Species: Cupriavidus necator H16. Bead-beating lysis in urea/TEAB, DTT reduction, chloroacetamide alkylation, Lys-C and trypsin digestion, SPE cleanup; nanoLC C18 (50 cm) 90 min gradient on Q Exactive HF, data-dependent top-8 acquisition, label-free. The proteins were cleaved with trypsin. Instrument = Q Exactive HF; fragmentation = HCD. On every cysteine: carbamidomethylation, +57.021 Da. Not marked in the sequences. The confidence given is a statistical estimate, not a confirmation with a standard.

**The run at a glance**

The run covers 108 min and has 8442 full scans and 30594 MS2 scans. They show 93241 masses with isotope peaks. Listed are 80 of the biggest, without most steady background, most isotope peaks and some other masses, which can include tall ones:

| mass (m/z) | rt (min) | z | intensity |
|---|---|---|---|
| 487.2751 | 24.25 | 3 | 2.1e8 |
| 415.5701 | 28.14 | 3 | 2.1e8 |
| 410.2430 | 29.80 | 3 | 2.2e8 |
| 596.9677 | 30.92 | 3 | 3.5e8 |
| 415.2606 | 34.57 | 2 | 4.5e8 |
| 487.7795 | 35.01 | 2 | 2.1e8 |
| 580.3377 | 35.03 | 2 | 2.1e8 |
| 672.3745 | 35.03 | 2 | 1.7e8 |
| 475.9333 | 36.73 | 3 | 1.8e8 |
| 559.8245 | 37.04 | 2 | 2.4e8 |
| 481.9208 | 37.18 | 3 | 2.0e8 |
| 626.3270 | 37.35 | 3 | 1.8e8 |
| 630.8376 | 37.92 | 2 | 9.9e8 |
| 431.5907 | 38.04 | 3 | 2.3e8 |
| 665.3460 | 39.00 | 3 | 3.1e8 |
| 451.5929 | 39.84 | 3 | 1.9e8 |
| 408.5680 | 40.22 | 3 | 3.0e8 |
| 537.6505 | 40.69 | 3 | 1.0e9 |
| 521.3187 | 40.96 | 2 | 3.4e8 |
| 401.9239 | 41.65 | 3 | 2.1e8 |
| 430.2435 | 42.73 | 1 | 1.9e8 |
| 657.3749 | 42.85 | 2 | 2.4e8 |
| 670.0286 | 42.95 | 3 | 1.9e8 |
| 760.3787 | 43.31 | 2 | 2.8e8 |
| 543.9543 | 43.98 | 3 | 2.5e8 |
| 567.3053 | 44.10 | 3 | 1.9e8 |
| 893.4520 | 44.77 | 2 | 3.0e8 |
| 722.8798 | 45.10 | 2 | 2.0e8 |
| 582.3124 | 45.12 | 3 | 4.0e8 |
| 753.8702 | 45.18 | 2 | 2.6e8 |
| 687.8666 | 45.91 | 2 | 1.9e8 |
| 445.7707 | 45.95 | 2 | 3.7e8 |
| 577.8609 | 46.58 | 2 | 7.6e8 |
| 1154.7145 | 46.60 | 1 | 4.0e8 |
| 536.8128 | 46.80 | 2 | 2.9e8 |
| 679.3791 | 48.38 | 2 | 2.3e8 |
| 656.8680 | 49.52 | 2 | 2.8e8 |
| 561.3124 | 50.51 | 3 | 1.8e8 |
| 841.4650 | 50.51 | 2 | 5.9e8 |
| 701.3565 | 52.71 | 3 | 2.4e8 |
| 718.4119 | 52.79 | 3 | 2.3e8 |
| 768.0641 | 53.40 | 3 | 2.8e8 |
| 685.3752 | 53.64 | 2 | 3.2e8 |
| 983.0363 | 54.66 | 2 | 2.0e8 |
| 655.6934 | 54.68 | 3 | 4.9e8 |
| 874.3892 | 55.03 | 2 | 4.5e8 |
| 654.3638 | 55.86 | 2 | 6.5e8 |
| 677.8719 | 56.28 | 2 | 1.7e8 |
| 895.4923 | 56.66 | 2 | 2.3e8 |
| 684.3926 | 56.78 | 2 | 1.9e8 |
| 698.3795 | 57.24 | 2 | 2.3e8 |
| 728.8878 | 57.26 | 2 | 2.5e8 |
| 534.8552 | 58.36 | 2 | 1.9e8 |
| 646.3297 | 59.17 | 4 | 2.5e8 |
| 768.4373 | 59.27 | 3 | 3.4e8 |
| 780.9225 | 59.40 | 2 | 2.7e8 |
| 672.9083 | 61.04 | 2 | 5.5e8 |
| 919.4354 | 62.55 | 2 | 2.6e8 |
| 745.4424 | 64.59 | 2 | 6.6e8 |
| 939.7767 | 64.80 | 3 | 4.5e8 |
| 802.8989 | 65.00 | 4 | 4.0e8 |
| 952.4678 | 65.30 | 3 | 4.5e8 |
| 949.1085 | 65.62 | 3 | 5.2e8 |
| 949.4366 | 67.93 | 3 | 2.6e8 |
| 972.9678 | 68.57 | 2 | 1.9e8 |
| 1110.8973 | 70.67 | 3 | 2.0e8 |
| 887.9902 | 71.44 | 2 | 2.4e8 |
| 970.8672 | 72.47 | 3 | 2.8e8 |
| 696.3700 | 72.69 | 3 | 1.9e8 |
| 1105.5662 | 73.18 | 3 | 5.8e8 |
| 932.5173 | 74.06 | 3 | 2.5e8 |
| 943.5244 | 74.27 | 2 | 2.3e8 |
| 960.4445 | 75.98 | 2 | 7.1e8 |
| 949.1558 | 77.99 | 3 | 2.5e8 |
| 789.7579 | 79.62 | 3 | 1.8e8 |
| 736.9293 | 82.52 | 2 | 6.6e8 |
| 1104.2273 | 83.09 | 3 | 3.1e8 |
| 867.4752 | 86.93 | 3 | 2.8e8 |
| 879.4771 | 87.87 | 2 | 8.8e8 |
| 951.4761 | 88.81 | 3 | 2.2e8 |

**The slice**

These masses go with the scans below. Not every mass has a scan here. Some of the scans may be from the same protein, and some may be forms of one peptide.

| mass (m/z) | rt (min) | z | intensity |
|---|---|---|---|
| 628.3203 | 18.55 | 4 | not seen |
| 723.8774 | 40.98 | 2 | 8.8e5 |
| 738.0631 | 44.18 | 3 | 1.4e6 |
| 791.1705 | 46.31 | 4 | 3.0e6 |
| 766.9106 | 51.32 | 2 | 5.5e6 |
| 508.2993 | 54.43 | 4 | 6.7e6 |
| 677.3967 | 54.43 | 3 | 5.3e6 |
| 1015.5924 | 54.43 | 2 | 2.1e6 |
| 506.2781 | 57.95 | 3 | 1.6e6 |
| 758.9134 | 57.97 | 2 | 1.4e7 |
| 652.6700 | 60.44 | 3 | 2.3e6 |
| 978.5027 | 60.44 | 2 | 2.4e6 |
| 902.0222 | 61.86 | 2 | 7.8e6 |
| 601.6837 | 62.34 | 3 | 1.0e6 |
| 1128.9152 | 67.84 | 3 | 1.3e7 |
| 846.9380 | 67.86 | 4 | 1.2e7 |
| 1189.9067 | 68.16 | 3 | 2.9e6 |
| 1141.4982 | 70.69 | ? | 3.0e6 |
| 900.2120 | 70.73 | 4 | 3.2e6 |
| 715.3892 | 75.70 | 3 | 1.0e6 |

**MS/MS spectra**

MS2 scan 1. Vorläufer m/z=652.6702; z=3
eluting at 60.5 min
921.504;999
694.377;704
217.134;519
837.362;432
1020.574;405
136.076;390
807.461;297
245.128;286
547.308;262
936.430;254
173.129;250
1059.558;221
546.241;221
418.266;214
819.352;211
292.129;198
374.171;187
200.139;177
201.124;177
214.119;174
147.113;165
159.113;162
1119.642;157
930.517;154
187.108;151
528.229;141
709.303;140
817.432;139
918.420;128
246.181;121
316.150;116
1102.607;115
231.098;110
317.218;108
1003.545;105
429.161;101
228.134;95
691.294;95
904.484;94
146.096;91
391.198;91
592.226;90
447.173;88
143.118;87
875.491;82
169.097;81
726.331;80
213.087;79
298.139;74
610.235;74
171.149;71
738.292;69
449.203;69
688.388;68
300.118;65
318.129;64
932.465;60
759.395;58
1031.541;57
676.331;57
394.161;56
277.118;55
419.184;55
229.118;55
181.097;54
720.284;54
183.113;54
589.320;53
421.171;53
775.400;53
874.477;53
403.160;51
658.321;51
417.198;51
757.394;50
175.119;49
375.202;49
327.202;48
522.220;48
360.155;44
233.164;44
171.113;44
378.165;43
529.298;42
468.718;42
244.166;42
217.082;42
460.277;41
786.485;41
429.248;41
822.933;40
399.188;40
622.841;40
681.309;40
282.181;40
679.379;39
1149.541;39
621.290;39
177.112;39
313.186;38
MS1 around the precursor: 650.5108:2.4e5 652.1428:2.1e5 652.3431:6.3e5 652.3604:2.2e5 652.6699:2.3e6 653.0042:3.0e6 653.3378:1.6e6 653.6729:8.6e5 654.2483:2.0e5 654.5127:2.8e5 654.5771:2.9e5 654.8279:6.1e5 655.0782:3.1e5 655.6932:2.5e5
Labelled peaks: 147.113: y1 | 246.181: y2 | 317.218: y3 | 159.113: y3²⁺ | 418.266: y4 | 547.308: y5 | 694.377: y6 | 807.461: y7 | 921.504: y8 | 1020.574: y9 | 1119.642: y10 | 187.108: b2 | 316.150: b3 | 417.198: b4 | 546.241: b5 | 709.303: b6 | 837.362: b7 | 936.430: b8 | 1149.541: b10 | 201.124: y4-NH3²⁺ | 529.298: y5-H2O | 904.484: y8-NH3 | 1003.545: y9-NH3 | 1102.607: y10-NH3 | 169.097: b2-H2O | 298.139: b3-H2O | 399.188: b4-H2O | 528.229: b5-H2O | 691.294: b6-H2O | 819.352: b7-H2O | 918.420: b8-H2O | 681.309: a6 | 143.118: int(AV-CO) | 171.113: int(AV) | 200.139: int(QV-CO) | 213.087: int(ET-H2O) | 214.119: int(VN) | 217.082: int(SE) | 228.134: int(QV) | 231.098: int(ET) | 277.118: int(FE) | 292.129: int(YQ) | 300.118: int(SET-H2O) | 313.186: int(VVN) | 318.129: int(SET) | 327.202: int(QVV) | 360.155: int(FET-H2O) | 375.202: int(NLF) | 378.165: int(FET) | 391.198: int(YQV) | 394.161: int(TEY) | 403.160: int(EYQ-H2O) | 421.171: int(EYQ) | 447.173: int(SETE) | 449.203: int(FETA) | 522.220: int(TEYQ) | 136.076: imm. Y
Possible peptides:
1. VSETEYQVVNLFETAVK [0.99]

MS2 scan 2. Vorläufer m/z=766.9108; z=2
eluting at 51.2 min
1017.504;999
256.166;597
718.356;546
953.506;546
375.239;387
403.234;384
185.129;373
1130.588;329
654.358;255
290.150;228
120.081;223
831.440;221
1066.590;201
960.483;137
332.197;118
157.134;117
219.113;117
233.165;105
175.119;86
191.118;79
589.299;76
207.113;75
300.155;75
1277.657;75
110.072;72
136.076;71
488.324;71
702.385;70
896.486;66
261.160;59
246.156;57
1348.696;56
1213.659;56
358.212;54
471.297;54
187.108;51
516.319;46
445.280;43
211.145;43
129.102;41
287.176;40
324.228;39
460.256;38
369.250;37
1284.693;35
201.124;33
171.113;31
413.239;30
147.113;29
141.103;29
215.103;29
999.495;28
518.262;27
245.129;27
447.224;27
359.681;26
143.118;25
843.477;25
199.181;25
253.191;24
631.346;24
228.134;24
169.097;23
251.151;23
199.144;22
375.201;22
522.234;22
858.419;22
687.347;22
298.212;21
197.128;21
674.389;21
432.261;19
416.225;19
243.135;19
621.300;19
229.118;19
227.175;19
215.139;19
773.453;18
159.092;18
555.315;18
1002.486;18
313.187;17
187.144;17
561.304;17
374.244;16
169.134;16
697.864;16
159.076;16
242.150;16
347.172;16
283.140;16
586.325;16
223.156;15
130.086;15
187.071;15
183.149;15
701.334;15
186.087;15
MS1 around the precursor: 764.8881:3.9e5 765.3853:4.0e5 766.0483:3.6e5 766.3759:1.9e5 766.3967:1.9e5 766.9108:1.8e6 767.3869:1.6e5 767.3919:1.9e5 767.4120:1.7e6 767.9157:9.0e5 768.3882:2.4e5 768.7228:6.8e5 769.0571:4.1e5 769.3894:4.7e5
Labelled peaks: 175.119: y1 | 246.156: y2 | 375.201: y3 | 522.234: y4 | 621.300: y5 | 718.356: y6 | 831.440: y7 | 416.225: y7²⁺ | 960.483: y8 | 1017.504: y9 | 1130.588: y10 | 1277.657: y11 | 1348.696: y12 | 185.129: b2 | 256.166: b3 | 403.234: b4 | 516.319: b5 | 702.385: b7 | 654.358: y6-CH4SO | 701.334: y6-NH3 | 896.486: y8-CH4SO | 953.506: y9-CH4SO | 999.495: y9-H2O | 1066.590: y10-CH4SO | 1213.659: y11-CH4SO | 1284.693: y12-CH4SO | 157.134: a2 | 375.239: a4 | 488.324: a5 | 674.389: a7 | 143.118: int(IG-CO) | 159.076: int(GE-CO) | 169.134: int(PV-CO) | 171.113: int(IG) | 183.149: int(LP-CO) | 187.071: int(GE) | 191.118: int(AF-CO) | 197.128: int(PV) | 211.145: int(LP) | 215.139: int(EL-CO) | 219.113: int(AF) | 233.165: int(FI-CO) | 243.135: int(EL) | 261.160: int(FI) | 290.150: int(AAF) | 300.155: int(IGE) | 332.197: int(AFI) | 413.239: int(IGEL) | 447.224: int(FIGE) | 120.081: imm. F
Possible peptides:
1. IAAFIGELPVM[+15.9949]EAR [0.99]

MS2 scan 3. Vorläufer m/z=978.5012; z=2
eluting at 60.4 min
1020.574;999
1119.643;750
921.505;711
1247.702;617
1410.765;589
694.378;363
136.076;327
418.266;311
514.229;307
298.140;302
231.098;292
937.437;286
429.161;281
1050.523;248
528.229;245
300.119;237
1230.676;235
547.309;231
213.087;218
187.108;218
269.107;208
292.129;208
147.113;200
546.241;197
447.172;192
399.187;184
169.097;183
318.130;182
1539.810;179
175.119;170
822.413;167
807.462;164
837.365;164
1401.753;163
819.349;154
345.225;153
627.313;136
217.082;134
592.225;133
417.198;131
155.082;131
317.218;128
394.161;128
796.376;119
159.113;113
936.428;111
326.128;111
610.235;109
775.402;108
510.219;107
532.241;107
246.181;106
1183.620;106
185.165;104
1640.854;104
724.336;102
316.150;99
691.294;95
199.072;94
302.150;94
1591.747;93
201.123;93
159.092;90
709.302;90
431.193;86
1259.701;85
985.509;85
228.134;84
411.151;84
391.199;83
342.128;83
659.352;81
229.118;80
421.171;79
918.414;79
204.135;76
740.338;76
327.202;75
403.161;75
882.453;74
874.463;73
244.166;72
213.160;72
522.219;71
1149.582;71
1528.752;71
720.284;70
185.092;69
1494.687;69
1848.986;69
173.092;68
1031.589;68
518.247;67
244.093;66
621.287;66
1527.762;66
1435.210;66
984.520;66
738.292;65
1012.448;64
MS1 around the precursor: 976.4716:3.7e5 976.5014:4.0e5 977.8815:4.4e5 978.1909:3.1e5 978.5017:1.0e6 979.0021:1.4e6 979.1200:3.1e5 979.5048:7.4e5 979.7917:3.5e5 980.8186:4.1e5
Same neutral mass as scan 1, in a different charge state and at about the same time. Recurring here: scan 1's y3, y4, y5, y6, y7, y8, y9 and y10.
Labelled peaks: 147.113: y1 | 246.181: y2 | 317.218: y3 | 418.266: y4 | 547.309: y5 | 694.378: y6 | 807.462: y7 | 921.505: y8 | 1020.574: y9 | 1119.643: y10 | 1247.702: y11 | 1410.765: y12 | 1539.810: y13 | 1640.854: y14 | 187.108: b2 | 316.150: b3 | 417.198: b4 | 546.241: b5 | 709.302: b6 | 837.365: b7 | 936.428: b8 | 1230.676: y11-NH3 | 169.097: b2-H2O | 298.140: b3-H2O | 399.187: b4-H2O | 528.229: b5-H2O | 691.294: b6-H2O | 819.349: b7-H2O | 918.414: b8-H2O | 159.113: a2 | 518.247: a5 | 155.082: int(TA-H2O) | 173.092: int(TA) | 199.072: int(SE-H2O) | 213.087: int(ET-H2O) | 217.082: int(SE) | 228.134: int(QV) | 231.098: int(ET) | 292.129: int(YQ) | 300.119: int(SET-H2O) | 318.130: int(SET) | 327.202: int(QVV) | 391.199: int(YQV) | 394.161: int(TEY) | 403.161: int(EYQ-H2O) | 421.171: int(EYQ) | 447.172: int(SETE) | 522.219: int(TEYQ) | 136.076: imm. Y
Possible peptides:
1. VSETEYQVVNLFETAVK [0.99]

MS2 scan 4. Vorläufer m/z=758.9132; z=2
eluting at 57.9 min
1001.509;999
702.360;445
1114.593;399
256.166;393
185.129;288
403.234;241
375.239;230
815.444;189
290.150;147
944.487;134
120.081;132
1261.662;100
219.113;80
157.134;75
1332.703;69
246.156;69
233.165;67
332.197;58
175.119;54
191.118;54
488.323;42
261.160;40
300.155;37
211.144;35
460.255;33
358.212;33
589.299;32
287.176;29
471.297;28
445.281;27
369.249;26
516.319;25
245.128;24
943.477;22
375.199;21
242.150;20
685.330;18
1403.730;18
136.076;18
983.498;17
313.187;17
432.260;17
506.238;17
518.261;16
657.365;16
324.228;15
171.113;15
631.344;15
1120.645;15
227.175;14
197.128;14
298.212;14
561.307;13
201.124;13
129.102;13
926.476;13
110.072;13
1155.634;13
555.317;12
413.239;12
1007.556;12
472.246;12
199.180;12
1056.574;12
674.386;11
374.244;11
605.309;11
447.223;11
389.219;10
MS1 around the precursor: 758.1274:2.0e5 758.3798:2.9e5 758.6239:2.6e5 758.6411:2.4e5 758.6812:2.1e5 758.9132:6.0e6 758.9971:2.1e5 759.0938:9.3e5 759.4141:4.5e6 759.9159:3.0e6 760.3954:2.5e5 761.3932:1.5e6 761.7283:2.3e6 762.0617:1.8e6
Relative to scan 2, the neutral mass is about 16.00 Da lighter. The peaks in common include that scan's b2, b3, b4, b5, y1, y2 and y3. Shifted by that mass: that scan's y4 to 506.238, y5 to 605.309, y6 to 702.360, y7 to 815.444, y8 to 944.487.
Labelled peaks: 175.119: y1 | 246.156: y2 | 375.199: y3 | 506.238: y4 | 605.309: y5 | 702.360: y6 | 815.444: y7 | 944.487: y8 | 1001.509: y9 | 1114.593: y10 | 1261.662: y11 | 1332.703: y12 | 1403.730: y13 | 185.129: b2 | 256.166: b3 | 403.234: b4 | 516.319: b5 | 685.330: y6-NH3 | 926.476: y8-H2O | 983.498: y9-H2O | 157.134: a2 | 375.239: a4 | 488.323: a5 | 171.113: int(IG) | 191.118: int(AF-CO) | 197.128: int(PV) | 211.144: int(LP) | 219.113: int(AF) | 233.165: int(FI-CO) | 261.160: int(FI) | 290.150: int(AAF) | 300.155: int(IGE) | 332.197: int(AFI) | 389.219: int(AFIG) | 413.239: int(IGEL) | 447.223: int(FIGE) | 120.081: imm. F
Possible peptides:
1. IAAFIGELPVMEAR [0.99]

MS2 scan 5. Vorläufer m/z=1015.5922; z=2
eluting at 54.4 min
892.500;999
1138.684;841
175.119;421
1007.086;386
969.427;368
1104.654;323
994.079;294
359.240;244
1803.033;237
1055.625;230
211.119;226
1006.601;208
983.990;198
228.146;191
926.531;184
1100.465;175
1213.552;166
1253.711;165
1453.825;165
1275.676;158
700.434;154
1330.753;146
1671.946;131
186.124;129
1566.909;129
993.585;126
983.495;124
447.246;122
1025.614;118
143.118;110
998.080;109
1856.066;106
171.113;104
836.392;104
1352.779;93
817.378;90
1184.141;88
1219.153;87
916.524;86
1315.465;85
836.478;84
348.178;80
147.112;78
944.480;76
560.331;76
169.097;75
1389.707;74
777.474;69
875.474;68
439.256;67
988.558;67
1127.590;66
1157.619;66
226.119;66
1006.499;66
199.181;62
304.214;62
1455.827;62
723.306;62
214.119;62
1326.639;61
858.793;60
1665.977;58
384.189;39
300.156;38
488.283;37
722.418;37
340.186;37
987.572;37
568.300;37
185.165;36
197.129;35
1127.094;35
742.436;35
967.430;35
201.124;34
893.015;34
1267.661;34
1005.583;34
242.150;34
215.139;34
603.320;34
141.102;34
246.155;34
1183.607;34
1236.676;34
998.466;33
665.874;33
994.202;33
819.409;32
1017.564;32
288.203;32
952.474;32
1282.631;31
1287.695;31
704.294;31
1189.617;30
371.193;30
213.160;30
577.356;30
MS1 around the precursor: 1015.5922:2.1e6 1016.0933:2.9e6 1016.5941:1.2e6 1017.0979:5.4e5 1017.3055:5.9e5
Labelled peaks: 175.119: y1 | 246.155: y2 | 359.240: y3 | 488.283: y4 | 700.434: y6 | 926.531: y8 | 1138.684: y10 | 1253.711: y11 | 1352.779: y12 | 1453.825: y13 | 1566.909: y14 | 1665.977: y15 | 1803.033: y16 | 228.146: b2 | 577.356: b5 | 777.474: b7 | 892.500: b8 | 1005.583: b9 | 1104.654: b10 | 1330.753: b12 | 665.874: b12²⁺ | 722.418: b13²⁺ | 1671.946: b15 | 836.478: b15²⁺ | 893.015: b16²⁺ | 1856.066: b17 | 1236.676: y11-NH3 | 211.119: b2-NH3 | 348.178: b3-NH3 | 447.246: b4-NH3 | 560.331: b5-NH3 | 875.474: b8-NH3 | 987.572: b9-H2O | 988.558: b9-NH3 | 1007.086: prec-NH3²⁺ | 185.165: int(VL-CO) | 197.129: int(VP) | 201.124: int(TV) | 213.160: int(VL) | 215.139: int(LT) | 340.186: int(PEL) | 439.256: int(IVPE) | 568.300: int(PELVE)
Possible peptides:
1. ARHVLTVDIVPELVELAR [0.99]

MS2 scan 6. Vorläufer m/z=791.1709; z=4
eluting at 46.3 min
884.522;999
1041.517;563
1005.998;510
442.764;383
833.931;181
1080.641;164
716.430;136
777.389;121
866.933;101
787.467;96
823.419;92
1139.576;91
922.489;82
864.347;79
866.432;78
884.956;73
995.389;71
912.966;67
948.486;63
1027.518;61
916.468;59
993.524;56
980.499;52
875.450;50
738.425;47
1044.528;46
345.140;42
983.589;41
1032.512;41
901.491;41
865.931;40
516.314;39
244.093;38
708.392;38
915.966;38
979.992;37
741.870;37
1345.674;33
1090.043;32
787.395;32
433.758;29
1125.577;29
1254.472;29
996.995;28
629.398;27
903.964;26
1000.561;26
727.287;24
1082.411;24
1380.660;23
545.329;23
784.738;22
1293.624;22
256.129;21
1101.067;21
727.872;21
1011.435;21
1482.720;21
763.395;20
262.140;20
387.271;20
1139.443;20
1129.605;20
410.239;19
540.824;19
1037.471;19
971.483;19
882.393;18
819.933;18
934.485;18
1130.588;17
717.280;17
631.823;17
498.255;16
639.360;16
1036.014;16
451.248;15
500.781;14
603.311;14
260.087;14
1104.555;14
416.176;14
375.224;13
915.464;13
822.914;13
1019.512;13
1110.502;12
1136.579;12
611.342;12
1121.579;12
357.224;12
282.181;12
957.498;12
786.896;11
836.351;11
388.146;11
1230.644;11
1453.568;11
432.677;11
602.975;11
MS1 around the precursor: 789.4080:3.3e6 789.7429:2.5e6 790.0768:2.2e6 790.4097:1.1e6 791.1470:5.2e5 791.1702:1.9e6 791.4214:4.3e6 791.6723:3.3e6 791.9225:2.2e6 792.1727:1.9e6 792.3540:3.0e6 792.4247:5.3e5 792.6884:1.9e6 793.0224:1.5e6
Labelled peaks: 387.271: y3 | 516.314: y4 | 629.398: y5 | 716.430: y6 | 787.467: y7 | 884.522: y8 | 442.764: y8²⁺ | 983.589: y9 | 1080.641: y10 | 540.824: y10²⁺ | 357.224: b3 | 639.360: b7 | 738.425: b8 | 901.491: b9 | 451.248: b9²⁺ | 1000.561: b10 | 500.781: b10²⁺ | 1129.605: b11 | 1230.644: b12 | 1345.674: b13 | 741.870: b14²⁺ | 777.389: b15²⁺ | 833.931: b16²⁺ | 912.966: b18²⁺ | 948.486: b19²⁺ | 1005.998: b20²⁺ | 1041.517: b21²⁺ | 1090.043: b22²⁺ | 1139.576: b23²⁺ | 433.758: y8-H2O²⁺ | 875.450: b17-H2O²⁺ | 903.964: b18-H2O²⁺ | 996.995: b20-H2O²⁺ | 1032.512: b21-H2O²⁺ | 244.093: int(GAD) | 256.129: int(PAS) | 345.140: int(TGAD) | 498.255: int(PASLE) | 611.342: int(PASLEI)
Possible peptides:
1. LSRPGGAVYVETDHALTGADAPVPASLEIVR [0.99]

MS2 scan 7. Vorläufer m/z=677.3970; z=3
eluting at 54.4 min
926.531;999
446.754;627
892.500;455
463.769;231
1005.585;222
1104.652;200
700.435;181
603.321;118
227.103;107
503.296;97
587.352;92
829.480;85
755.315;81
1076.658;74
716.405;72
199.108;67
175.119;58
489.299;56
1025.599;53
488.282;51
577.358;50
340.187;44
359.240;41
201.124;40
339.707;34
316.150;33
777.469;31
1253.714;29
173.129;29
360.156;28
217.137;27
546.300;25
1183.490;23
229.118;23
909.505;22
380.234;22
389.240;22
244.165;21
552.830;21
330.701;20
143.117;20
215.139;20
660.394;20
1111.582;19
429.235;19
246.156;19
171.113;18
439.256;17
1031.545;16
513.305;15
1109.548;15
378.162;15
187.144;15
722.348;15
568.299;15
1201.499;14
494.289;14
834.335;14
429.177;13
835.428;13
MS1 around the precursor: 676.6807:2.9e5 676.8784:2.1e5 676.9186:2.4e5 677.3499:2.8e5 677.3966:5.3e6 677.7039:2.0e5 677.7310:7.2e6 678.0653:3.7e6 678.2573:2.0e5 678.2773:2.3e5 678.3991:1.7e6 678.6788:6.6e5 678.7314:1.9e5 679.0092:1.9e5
Same neutral mass as scan 5, at another charge and at about the same time. Recurring here: that scan's b10, y1, y2, y3, y4, y6, y8 and y11.
Labelled peaks: 175.119: y1 | 246.156: y2 | 359.240: y3 | 488.282: y4 | 587.352: y5 | 700.435: y6 | 829.480: y7 | 926.531: y8 | 463.769: y8²⁺ | 1025.599: y9 | 513.305: y9²⁺ | 1253.714: y11 | 577.358: b5 | 339.707: b6²⁺ | 777.469: b7 | 389.240: b7²⁺ | 892.500: b8 | 446.754: b8²⁺ | 1005.585: b9 | 503.296: b9²⁺ | 1104.652: b10 | 552.830: b10²⁺ | 909.505: y8-NH3 | 660.394: b6-H2O | 330.701: b6-H2O²⁺ | 380.234: b7-H2O²⁺ | 494.289: b9-H2O²⁺ | 1076.658: a10 | 173.129: int(TV-CO) | 187.144: int(LT-CO) | 199.108: int(PE-CO) | 201.124: int(TV) | 215.139: int(LT) | 227.103: int(PE) | 229.118: int(DI) | 316.150: int(TVD) | 340.187: int(PEL) | 429.235: int(LTVD) | 439.256: int(IVPE) | 568.299: int(PELVE)
Possible peptides:
1. ARHVLTVDIVPELVELAR [0.99]

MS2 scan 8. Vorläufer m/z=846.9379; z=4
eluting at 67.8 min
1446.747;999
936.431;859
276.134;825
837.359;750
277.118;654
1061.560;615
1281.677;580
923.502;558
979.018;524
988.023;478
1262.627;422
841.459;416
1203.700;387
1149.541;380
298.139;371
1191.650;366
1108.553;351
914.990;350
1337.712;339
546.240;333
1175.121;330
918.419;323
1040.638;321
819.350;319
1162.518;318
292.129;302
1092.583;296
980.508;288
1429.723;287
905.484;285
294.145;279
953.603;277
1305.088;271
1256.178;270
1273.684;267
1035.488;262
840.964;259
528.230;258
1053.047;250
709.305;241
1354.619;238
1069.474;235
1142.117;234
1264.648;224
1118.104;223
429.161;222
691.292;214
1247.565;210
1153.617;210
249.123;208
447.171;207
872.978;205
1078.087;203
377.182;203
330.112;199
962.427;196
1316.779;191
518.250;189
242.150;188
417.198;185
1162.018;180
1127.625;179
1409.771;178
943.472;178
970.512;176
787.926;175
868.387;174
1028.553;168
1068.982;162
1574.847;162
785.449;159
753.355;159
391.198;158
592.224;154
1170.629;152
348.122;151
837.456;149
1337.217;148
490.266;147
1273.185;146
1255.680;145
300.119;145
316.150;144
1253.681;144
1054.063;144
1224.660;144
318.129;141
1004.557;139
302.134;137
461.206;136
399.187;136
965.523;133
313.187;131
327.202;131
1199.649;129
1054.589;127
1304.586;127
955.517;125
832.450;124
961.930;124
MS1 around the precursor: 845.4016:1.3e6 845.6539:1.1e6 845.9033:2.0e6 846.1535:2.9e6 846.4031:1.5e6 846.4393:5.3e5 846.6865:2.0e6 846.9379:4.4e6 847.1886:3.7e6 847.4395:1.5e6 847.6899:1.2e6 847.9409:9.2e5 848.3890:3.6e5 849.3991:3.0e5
Labelled peaks: 294.145: y2 | 753.355: y6 | 1108.553: y10 | 1446.747: y13 | 1574.847: y14 | 787.926: y14²⁺ | 837.456: y15²⁺ | 872.978: y16²⁺ | 923.502: y17²⁺ | 988.023: y18²⁺ | 1061.560: y19²⁺ | 1118.104: y20²⁺ | 1175.121: y21²⁺ | 1224.660: y22²⁺ | 316.150: b3 | 417.198: b4 | 546.240: b5 | 709.305: b6 | 837.359: b7 | 936.431: b8 | 1149.541: b10 | 1262.627: b11 | 276.134: y2-H2O | 277.118: y2-NH3 | 1429.723: y13-NH3 | 914.990: y17-NH3²⁺ | 979.018: y18-H2O²⁺ | 1053.047: y19-NH3²⁺ | 298.139: b3-H2O | 399.187: b4-H2O | 528.230: b5-H2O | 691.292: b6-H2O | 819.350: b7-H2O | 918.419: b8-H2O | 242.150: int(LQ) | 292.129: int(YQ) | 300.119: int(SET-H2O) | 302.134: int(ETA) | 313.187: int(VVN) | 318.129: int(SET) | 327.202: int(QVV) | 391.198: int(YQV) | 447.171: int(SETE) | 490.266: int(YQVV)
Possible peptides:
1. VSETEYQVVNLFETAVKPLQGAARPSQFQF selected as M+1 [0.99]

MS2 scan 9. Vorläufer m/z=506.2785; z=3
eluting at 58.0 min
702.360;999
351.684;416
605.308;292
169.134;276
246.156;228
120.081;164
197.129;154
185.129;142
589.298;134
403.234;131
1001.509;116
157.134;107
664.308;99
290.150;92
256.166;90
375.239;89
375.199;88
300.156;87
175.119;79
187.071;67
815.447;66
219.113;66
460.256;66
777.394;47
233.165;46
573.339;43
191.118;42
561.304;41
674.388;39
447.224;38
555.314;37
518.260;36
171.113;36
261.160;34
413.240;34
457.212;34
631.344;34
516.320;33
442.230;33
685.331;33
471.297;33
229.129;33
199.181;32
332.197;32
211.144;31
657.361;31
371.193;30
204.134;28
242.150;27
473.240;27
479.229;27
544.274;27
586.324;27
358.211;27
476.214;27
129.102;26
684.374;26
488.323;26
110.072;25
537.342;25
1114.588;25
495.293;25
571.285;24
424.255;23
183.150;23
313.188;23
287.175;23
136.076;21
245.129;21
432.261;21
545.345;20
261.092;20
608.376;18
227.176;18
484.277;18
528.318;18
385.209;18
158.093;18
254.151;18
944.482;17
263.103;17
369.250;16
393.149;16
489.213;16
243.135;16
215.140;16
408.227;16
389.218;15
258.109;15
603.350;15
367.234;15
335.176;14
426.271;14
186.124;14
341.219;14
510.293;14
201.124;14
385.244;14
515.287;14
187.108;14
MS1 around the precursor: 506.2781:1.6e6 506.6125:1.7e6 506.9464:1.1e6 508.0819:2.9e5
The same neutral mass as scan 4, in a different charge state and at about the same time. Shared peaks include scan 4's y2, y3, y5, y6, y7, y8, y9 and y10.
Labelled peaks: 175.119: y1 | 246.156: y2 | 375.199: y3 | 605.308: y5 | 702.360: y6 | 351.684: y6²⁺ | 815.447: y7 | 408.227: y7²⁺ | 944.482: y8 | 1001.509: y9 | 1114.588: y10 | 185.129: b2 | 256.166: b3 | 403.234: b4 | 516.320: b5 | 573.339: b6 | 158.093: y1-NH3 | 229.129: y2-NH3 | 489.213: y4-NH3 | 685.331: y6-NH3 | 684.374: b7-H2O | 157.134: a2 | 375.239: a4 | 488.323: a5 | 545.345: a6 | 169.134: int(PV-CO) | 171.113: int(IG) | 183.150: int(LP-CO) | 187.071: int(GE) | 191.118: int(AF-CO) | 197.129: int(PV) | 211.144: int(LP) | 215.140: int(EL-CO) | 219.113: int(AF) | 233.165: int(FI-CO) | 243.135: int(EL) | 261.092: int(ME) | 261.160: int(FI) | 290.150: int(AAF) | 300.156: int(IGE) | 332.197: int(AFI) | 389.218: int(AFIG) | 413.240: int(IGEL) | 447.224: int(FIGE) | 457.212: int(PVME) | 120.081: imm. F
Possible peptides:
1. IAAFIGELPVMEAR [0.99]

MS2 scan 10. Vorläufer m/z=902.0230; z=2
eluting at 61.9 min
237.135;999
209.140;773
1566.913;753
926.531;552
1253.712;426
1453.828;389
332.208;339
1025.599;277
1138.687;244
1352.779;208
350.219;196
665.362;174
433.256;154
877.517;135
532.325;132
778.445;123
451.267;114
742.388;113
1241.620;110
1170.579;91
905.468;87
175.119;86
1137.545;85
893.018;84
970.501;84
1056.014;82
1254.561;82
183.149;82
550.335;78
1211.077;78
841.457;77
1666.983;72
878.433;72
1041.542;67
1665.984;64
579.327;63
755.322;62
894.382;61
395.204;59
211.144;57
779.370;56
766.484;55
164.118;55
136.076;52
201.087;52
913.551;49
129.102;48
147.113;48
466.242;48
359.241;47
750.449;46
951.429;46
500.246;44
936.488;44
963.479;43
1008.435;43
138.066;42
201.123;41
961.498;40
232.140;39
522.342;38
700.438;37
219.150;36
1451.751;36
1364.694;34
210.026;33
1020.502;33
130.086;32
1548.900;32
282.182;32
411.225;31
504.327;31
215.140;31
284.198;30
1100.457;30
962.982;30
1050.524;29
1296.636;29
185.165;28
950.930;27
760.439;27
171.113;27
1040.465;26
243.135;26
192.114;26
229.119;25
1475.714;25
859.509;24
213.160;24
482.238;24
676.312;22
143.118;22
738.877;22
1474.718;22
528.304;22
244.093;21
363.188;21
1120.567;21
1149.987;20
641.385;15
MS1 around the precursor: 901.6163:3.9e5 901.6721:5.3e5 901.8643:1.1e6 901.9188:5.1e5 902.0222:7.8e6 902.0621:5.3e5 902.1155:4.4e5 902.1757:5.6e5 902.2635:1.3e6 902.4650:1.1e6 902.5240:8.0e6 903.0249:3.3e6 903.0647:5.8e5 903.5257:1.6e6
Compared with scan 7, this peptide measures about 227.14 Da lighter. The peaks in common include scan 7's y1, y3, y6, y8, y9 and y11. Shifted by that mass: scan 7's b5 to 350.219 (b3 here), b7 to 550.335 (b5 here), b8 to 665.362 (b6 here), b9 to 778.445 (b7 here), b10 to 877.517 (b8 here).
Labelled peaks: 175.119: y1 | 359.241: y3 | 700.438: y6 | 926.531: y8 | 1025.599: y9 | 1138.687: y10 | 1253.712: y11 | 1352.779: y12 | 1453.828: y13 | 1566.913: y14 | 1665.984: y15 | 237.135: b2 | 350.219: b3 | 451.267: b4 | 550.335: b5 | 665.362: b6 | 778.445: b7 | 877.517: b8 | 1548.900: y14-H2O | 332.208: b3-H2O | 433.256: b4-H2O | 532.325: b5-H2O | 760.439: b7-H2O | 859.509: b8-H2O | 209.140: a2 | 522.342: a5 | 750.449: a7 | 893.018: prec-H2O²⁺ | 185.165: int(VL-CO) | 201.123: int(TV) | 213.160: int(VL) | 215.140: int(LT) | 229.119: int(DI) | 243.135: int(EL) | 1666.983: y15 isotope
Possible peptides:
1. HVLTVDIVPELVELAR [0.99]

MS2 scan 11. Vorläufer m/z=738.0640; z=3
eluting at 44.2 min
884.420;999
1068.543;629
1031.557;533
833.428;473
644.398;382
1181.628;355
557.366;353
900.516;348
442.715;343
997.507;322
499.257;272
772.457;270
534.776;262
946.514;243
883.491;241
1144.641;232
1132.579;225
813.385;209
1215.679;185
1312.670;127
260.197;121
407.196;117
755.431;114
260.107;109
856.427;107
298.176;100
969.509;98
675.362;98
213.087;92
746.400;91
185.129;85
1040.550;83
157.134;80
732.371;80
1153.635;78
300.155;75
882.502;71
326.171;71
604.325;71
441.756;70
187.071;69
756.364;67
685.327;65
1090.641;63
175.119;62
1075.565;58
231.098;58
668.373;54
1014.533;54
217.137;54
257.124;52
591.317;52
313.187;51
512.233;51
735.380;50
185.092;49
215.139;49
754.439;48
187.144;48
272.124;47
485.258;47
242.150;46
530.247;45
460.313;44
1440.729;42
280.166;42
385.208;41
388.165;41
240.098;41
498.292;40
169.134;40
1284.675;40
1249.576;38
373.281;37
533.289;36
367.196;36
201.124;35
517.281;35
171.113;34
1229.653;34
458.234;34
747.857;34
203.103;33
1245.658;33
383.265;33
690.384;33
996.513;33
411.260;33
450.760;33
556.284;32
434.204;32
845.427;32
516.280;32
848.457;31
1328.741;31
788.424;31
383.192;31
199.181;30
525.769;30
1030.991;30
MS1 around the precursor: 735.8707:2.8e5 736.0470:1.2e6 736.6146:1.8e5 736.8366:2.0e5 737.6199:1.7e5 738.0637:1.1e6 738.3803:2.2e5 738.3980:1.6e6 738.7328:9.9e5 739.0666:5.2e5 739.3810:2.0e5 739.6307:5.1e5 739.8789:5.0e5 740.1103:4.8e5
Labelled peaks: 260.197: y2 | 373.281: y3 | 187.144: y3²⁺ | 460.313: y4 | 557.366: y5 | 644.398: y6 | 772.457: y7 | 900.516: y8 | 450.760: y8²⁺ | 1031.557: y9 | 516.280: y9²⁺ | 1144.641: y10 | 1215.679: y11 | 556.284: b5 | 685.327: b6 | 756.364: b7 | 813.385: b8 | 407.196: b8²⁺ | 884.420: b9 | 442.715: b9²⁺ | 997.507: b10 | 499.257: b10²⁺ | 1068.543: b11 | 534.776: b11²⁺ | 1181.628: b12 | 591.317: b12²⁺ | 1312.670: b13 | 1440.729: b14 | 754.439: y7-H2O | 755.431: y7-NH3 | 882.502: y8-H2O | 883.491: y8-NH3 | 441.756: y8-H2O²⁺ | 1014.533: y9-NH3 | 434.204: b9-NH3²⁺ | 525.769: b11-H2O²⁺ | 856.427: a9 | 969.509: a10 | 1040.550: a11 | 1153.635: a12 | 1284.675: a13 | 157.134: int(AI-CO) | 185.092: int(SP) | 185.129: int(AI) | 201.124: int(SL) | 242.150: int(GAI) | 257.124: int(QQ) | 260.107: int(MQ) | 272.124: int(SPS) | 280.166: int(PSL-H2O) | 298.176: int(PSL) | 313.187: int(AGAI) | 385.208: int(SPSL) | 388.165: int(MQQ) | 411.260: int(PSLI)
Possible peptides:
1. ARAEQEAGAIALMQQSPSLIK [0.50]
2. ARAEQEAGALALMQQSPSLIK [0.50]
Likely co-fragmented peptide: ETIGEISAAAQVMR, 2+, precursor 738.38. Ions: 175.119: y1 | 231.098: b2 | 530.247: b5 | 533.289: y4 | 604.325: y5 | 675.362: y6 | 746.400: y7 | 833.428: y8 | 946.514: y9 | 1132.579: y11 | 1245.658: y12

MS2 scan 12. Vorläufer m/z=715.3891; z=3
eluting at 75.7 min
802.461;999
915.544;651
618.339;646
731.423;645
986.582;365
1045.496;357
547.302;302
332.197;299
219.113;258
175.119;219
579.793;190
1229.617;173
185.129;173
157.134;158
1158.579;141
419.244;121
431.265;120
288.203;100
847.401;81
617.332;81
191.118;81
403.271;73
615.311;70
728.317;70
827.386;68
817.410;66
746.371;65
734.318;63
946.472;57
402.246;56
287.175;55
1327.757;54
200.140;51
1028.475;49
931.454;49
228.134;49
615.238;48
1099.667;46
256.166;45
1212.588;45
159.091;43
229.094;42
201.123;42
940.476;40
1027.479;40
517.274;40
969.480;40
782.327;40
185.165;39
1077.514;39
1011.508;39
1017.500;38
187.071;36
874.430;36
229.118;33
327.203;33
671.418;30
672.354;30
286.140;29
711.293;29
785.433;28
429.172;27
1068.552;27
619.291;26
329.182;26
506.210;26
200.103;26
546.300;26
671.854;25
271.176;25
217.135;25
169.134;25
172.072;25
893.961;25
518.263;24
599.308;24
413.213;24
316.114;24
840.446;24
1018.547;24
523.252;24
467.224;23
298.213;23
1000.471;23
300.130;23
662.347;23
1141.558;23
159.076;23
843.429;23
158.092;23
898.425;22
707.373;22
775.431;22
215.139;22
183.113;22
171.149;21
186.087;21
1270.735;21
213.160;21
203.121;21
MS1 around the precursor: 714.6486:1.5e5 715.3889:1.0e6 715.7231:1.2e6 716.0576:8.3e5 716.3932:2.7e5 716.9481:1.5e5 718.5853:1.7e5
Labelled peaks: 175.119: y1 | 288.203: y2 | 419.244: y3 | 547.302: y4 | 618.339: y5 | 731.423: y6 | 802.461: y7 | 915.544: y8 | 986.582: y9 | 1099.667: y10 | 1270.735: y12 | 1327.757: y13 | 219.113: b2 | 332.197: b3 | 431.265: b4 | 617.332: b6 | 746.371: b7 | 817.410: b8 | 874.430: b9 | 931.454: b10 | 1045.496: b11 | 1158.579: b12 | 1229.617: b13 | 158.092: y1-NH3 | 271.176: y2-NH3 | 785.433: y7-NH3 | 1027.479: b11-H2O | 1028.475: b11-NH3 | 1141.558: b12-NH3 | 1212.588: b13-NH3 | 191.118: a2 | 403.271: a4 | 1017.500: a11 | 157.134: int(AL-CO) | 159.076: int(GE-CO) | 172.072: int(GN) | 185.129: int(AL) | 185.165: int(LV-CO) | 186.087: int(AGG) | 187.071: int(GE) | 200.103: int(AQ) | 200.140: int(NL-CO) | 213.160: int(LV) | 228.134: int(NL) | 229.094: int(GGN) | 256.166: int(AIA) | 286.140: int(VGE) | 298.213: int(LAI) | 300.130: int(AGGN) | 316.114: int(GEE)
Possible peptides:
1. FALVGEEAGGNLAIALAQMLR [0.99]

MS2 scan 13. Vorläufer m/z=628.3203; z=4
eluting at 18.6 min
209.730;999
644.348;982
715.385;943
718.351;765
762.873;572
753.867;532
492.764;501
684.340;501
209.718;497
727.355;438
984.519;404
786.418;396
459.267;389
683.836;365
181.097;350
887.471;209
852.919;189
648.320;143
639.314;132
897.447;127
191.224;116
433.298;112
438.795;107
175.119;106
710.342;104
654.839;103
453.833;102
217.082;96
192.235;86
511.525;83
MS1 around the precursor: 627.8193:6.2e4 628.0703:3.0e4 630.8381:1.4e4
Labelled peaks: 175.119: y1 | 459.267: y4 | 644.348: y6 | 715.385: y7 | 786.418: y8 | 887.471: y9 | 984.519: y10 | 492.764: y10²⁺ | 217.082: b2 | 648.320: b13²⁺ | 683.836: b14²⁺ | 727.355: b15²⁺ | 762.873: b16²⁺ | 897.447: b19²⁺ | 639.314: b13-H2O²⁺ | 718.351: b15-H2O²⁺ | 753.867: b16-H2O²⁺ | 852.919: b18-H2O²⁺ | 684.340: b14²⁺ isotope
Possible peptides:
1. SEKPGQRPDAASAASAPTAAGQGQVR selected as M+2 [0.90]

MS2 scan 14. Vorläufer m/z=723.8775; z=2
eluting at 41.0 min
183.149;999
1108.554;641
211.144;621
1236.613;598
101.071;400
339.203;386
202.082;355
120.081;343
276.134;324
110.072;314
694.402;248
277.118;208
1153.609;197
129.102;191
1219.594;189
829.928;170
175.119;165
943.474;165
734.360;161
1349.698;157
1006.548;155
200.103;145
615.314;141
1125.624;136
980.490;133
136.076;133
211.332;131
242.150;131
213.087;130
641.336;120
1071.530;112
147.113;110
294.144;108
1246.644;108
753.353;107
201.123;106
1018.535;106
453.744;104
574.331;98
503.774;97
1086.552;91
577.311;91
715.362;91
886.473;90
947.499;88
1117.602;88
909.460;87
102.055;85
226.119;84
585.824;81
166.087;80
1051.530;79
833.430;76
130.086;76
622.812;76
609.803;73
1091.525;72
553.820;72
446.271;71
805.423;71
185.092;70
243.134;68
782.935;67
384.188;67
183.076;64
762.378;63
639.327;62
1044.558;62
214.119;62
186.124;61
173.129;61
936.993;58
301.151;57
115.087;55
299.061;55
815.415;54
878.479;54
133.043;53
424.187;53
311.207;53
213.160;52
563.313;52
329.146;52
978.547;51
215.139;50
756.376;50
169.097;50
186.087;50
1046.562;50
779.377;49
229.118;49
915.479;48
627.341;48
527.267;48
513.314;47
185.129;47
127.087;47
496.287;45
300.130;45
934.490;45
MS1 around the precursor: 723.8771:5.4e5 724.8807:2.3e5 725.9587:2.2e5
Labelled peaks: 166.087: y1 | 294.144: y2 | 753.353: y6 | 909.460: y7 | 980.490: y8 | 1051.530: y9 | 1108.554: y10 | 1236.613: y11 | 1349.698: y12 | 211.144: b2 | 339.203: b3 | 694.402: b7 | 878.479: b9 | 1006.548: b10 | 503.774: b10²⁺ | 1153.609: b11 | 577.311: b11²⁺ | 641.336: b12²⁺ | 276.134: y2-H2O | 277.118: y2-NH3 | 424.187: y3-NH3 | 1091.525: y10-NH3 | 1219.594: y11-NH3 | 609.803: y11-H2O²⁺ | 183.149: a2 | 311.207: a3 | 978.547: a10 | 1125.624: a11 | 715.362: prec-NH3²⁺ | 185.092: int(PS) | 186.087: int(QG) | 200.103: int(GAA) | 242.150: int(LQ) | 101.071: imm. Q | 120.081: imm. F
Possible peptides:
1. PLQGAARPSQFQF [0.99]

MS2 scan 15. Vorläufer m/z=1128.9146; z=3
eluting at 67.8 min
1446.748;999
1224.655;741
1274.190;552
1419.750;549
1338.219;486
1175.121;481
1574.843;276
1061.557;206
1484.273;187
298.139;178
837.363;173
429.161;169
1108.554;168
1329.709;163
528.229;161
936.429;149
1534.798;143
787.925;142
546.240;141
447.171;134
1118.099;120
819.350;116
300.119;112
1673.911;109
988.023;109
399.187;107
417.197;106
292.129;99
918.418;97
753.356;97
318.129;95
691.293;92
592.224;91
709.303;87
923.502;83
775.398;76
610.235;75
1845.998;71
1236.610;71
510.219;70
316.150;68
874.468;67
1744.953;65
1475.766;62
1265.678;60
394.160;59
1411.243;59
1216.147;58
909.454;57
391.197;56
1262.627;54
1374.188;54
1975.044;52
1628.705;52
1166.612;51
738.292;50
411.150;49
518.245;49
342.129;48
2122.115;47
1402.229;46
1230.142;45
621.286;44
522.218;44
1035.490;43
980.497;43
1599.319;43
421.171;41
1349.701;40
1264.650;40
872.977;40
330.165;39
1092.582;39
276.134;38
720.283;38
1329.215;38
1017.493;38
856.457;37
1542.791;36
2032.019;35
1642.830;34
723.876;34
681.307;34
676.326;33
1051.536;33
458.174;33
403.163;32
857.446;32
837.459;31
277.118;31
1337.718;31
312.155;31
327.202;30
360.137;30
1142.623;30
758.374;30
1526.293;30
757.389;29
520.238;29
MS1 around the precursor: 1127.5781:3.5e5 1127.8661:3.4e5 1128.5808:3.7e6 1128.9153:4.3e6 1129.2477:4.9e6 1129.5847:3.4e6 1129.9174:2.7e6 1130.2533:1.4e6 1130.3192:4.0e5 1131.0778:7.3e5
Labelled peaks: 753.356: y6 | 909.454: y7 | 980.497: y8 | 1051.536: y9 | 1108.554: y10 | 1236.610: y11 | 1349.701: y12 | 1446.748: y13 | 723.876: y13²⁺ | 1574.843: y14 | 787.925: y14²⁺ | 1673.911: y15 | 837.459: y15²⁺ | 1744.953: y16 | 872.977: y16²⁺ | 1845.998: y17 | 923.502: y17²⁺ | 1975.044: y18 | 988.023: y18²⁺ | 2122.115: y19 | 1061.557: y19²⁺ | 1118.099: y20²⁺ | 1175.121: y21²⁺ | 1224.655: y22²⁺ | 1274.190: y23²⁺ | 1338.219: y24²⁺ | 1419.750: y25²⁺ | 1484.273: y26²⁺ | 1534.798: y27²⁺ | 1599.319: y28²⁺ | 1642.830: y29²⁺ | 316.150: b3 | 417.197: b4 | 546.240: b5 | 709.303: b6 | 837.363: b7 | 936.429: b8 | 1035.490: b9 | 1262.627: b11 | 276.134: y2-H2O | 277.118: y2-NH3 | 1166.612: y21-NH3²⁺ | 1216.147: y22-NH3²⁺ | 1265.678: y23-NH3²⁺ | 1329.215: y24-H2O²⁺ | 1329.709: y24-NH3²⁺ | 1411.243: y25-NH3²⁺ | 1475.766: y26-NH3²⁺ | 1526.293: y27-NH3²⁺ | 298.139: b3-H2O | 399.187: b4-H2O | 528.229: b5-H2O | 691.293: b6-H2O | 819.350: b7-H2O | 918.418: b8-H2O | 1017.493: b9-H2O | 518.245: a5 | 681.307: a6 | 292.129: int(YQ) | 300.119: int(SET-H2O) | 318.129: int(SET) | 327.202: int(QVV) | 391.197: int(YQV) | 394.160: int(TEY) | 403.163: int(EYQ-H2O) | 421.171: int(EYQ) | 447.171: int(SETE) | 520.238: int(EYQV) | 522.218: int(TEYQ)
Possible peptides:
1. VSETEYQVVNLFETAVKPLQGAARPSQFQF selected as M+1 [0.99]

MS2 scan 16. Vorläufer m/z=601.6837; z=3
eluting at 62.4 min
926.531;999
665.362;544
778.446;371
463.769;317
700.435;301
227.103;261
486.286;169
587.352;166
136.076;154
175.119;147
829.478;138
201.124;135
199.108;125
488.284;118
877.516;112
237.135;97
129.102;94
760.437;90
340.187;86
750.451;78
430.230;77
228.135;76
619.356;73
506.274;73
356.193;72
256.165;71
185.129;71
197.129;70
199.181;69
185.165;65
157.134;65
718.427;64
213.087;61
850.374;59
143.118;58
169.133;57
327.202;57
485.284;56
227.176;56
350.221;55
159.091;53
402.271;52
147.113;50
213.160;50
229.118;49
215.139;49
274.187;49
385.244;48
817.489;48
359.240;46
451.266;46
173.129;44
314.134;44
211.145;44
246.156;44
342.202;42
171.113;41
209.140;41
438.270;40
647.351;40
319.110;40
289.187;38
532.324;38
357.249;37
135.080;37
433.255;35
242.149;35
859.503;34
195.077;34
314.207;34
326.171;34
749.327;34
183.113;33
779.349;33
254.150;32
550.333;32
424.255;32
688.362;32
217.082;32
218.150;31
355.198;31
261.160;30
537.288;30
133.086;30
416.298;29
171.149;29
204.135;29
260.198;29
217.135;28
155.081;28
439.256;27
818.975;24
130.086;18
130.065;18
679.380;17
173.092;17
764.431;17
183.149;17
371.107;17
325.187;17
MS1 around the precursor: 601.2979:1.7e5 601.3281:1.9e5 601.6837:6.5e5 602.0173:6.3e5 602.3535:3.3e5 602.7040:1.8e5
Same neutral mass as scan 10, at another charge. Recurring here: that scan's b5, b6, b7, b8, y1, y3, y6 and y8.
Labelled peaks: 175.119: y1 | 246.156: y2 | 359.240: y3 | 488.284: y4 | 587.352: y5 | 700.435: y6 | 829.478: y7 | 926.531: y8 | 463.769: y8²⁺ | 485.284: y13³⁺ | 237.135: b2 | 350.221: b3 | 451.266: b4 | 550.333: b5 | 665.362: b6 | 778.446: b7 | 877.516: b8 | 439.256: b8²⁺ | 433.255: b4-H2O | 217.135: b4-H2O²⁺ | 532.324: b5-H2O | 647.351: b6-H2O | 760.437: b7-H2O | 859.503: b8-H2O | 209.140: a2 | 750.451: a7 | 157.134: int(LA-CO) | 169.133: int(VP-CO) | 173.129: int(TV-CO) | 183.113: int(TV-H2O) | 185.129: int(LA) | 185.165: int(VL-CO) | 197.129: int(VP) | 199.108: int(PE-CO) | 201.124: int(TV) | 213.160: int(VL) | 215.139: int(LT) | 227.103: int(PE) | 229.118: int(DI) | 314.207: int(VLT) | 326.171: int(VPE) | 340.187: int(PEL) | 342.202: int(ELV)
Possible peptides:
1. HVLTVDIVPELVELAR [0.99]

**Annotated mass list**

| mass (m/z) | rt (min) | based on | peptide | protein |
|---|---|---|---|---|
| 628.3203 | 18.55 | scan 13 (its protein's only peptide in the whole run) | SEKPGQRPDAASAASAPTAAGQGQVR selected as M+2 | Alpha/beta hydrolase (Q0K271) (rests on one peptide) |
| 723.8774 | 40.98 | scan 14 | PLQGAARPSQFQF | pcm |
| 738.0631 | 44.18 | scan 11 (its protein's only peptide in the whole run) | ARAEQEAGAIALMQQSPSLIK (I or L uncertain) | arsC1 (rests on one peptide) |
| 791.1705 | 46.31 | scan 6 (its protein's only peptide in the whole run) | LSRPGGAVYVETDHALTGADAPVPASLEIVR | rsmD (rests on one peptide) |
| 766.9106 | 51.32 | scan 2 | IAAFIGELPVM[+15.9949]EAR | pcm |
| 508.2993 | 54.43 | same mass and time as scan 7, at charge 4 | ARHVLTVDIVPELVELAR | pcm |
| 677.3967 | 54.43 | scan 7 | ARHVLTVDIVPELVELAR | pcm |
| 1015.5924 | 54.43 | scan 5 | ARHVLTVDIVPELVELAR | pcm |
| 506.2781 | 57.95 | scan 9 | IAAFIGELPVMEAR | pcm |
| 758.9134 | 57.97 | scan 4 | IAAFIGELPVMEAR | pcm |
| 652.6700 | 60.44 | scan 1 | VSETEYQVVNLFETAVK | pcm |
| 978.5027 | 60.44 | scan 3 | VSETEYQVVNLFETAVK | pcm |
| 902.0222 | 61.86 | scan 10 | HVLTVDIVPELVELAR | pcm |
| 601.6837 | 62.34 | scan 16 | HVLTVDIVPELVELAR | pcm |
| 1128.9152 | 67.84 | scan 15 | VSETEYQVVNLFETAVKPLQGAARPSQFQF selected as M+1 | pcm |
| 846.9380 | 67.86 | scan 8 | VSETEYQVVNLFETAVKPLQGAARPSQFQF selected as M+1 | pcm |
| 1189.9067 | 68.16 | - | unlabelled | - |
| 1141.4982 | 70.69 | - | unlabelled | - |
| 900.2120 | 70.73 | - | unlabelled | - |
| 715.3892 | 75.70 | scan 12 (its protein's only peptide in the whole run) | FALVGEEAGGNLAIALAQMLR | Alpha/beta hydrolase (Q0K271) (rests on one peptide) |

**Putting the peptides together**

- Scans 1, 2, 3, 4, 5, 7, 8, 9, 10, 14, 15 and 16: 6 peptides of Protein-L-isoaspartate O-methyltransferase (pcm, Q0K7R8). These scans cover residues 99-116, 170-183 and 188-217 of its 217 residues.
- Scans 12 and 13: 2 peptides of Alpha/beta hydrolase (H16_B1112, Q0K271). These scans cover residues 2-27 and 136-156 of its 321 residues.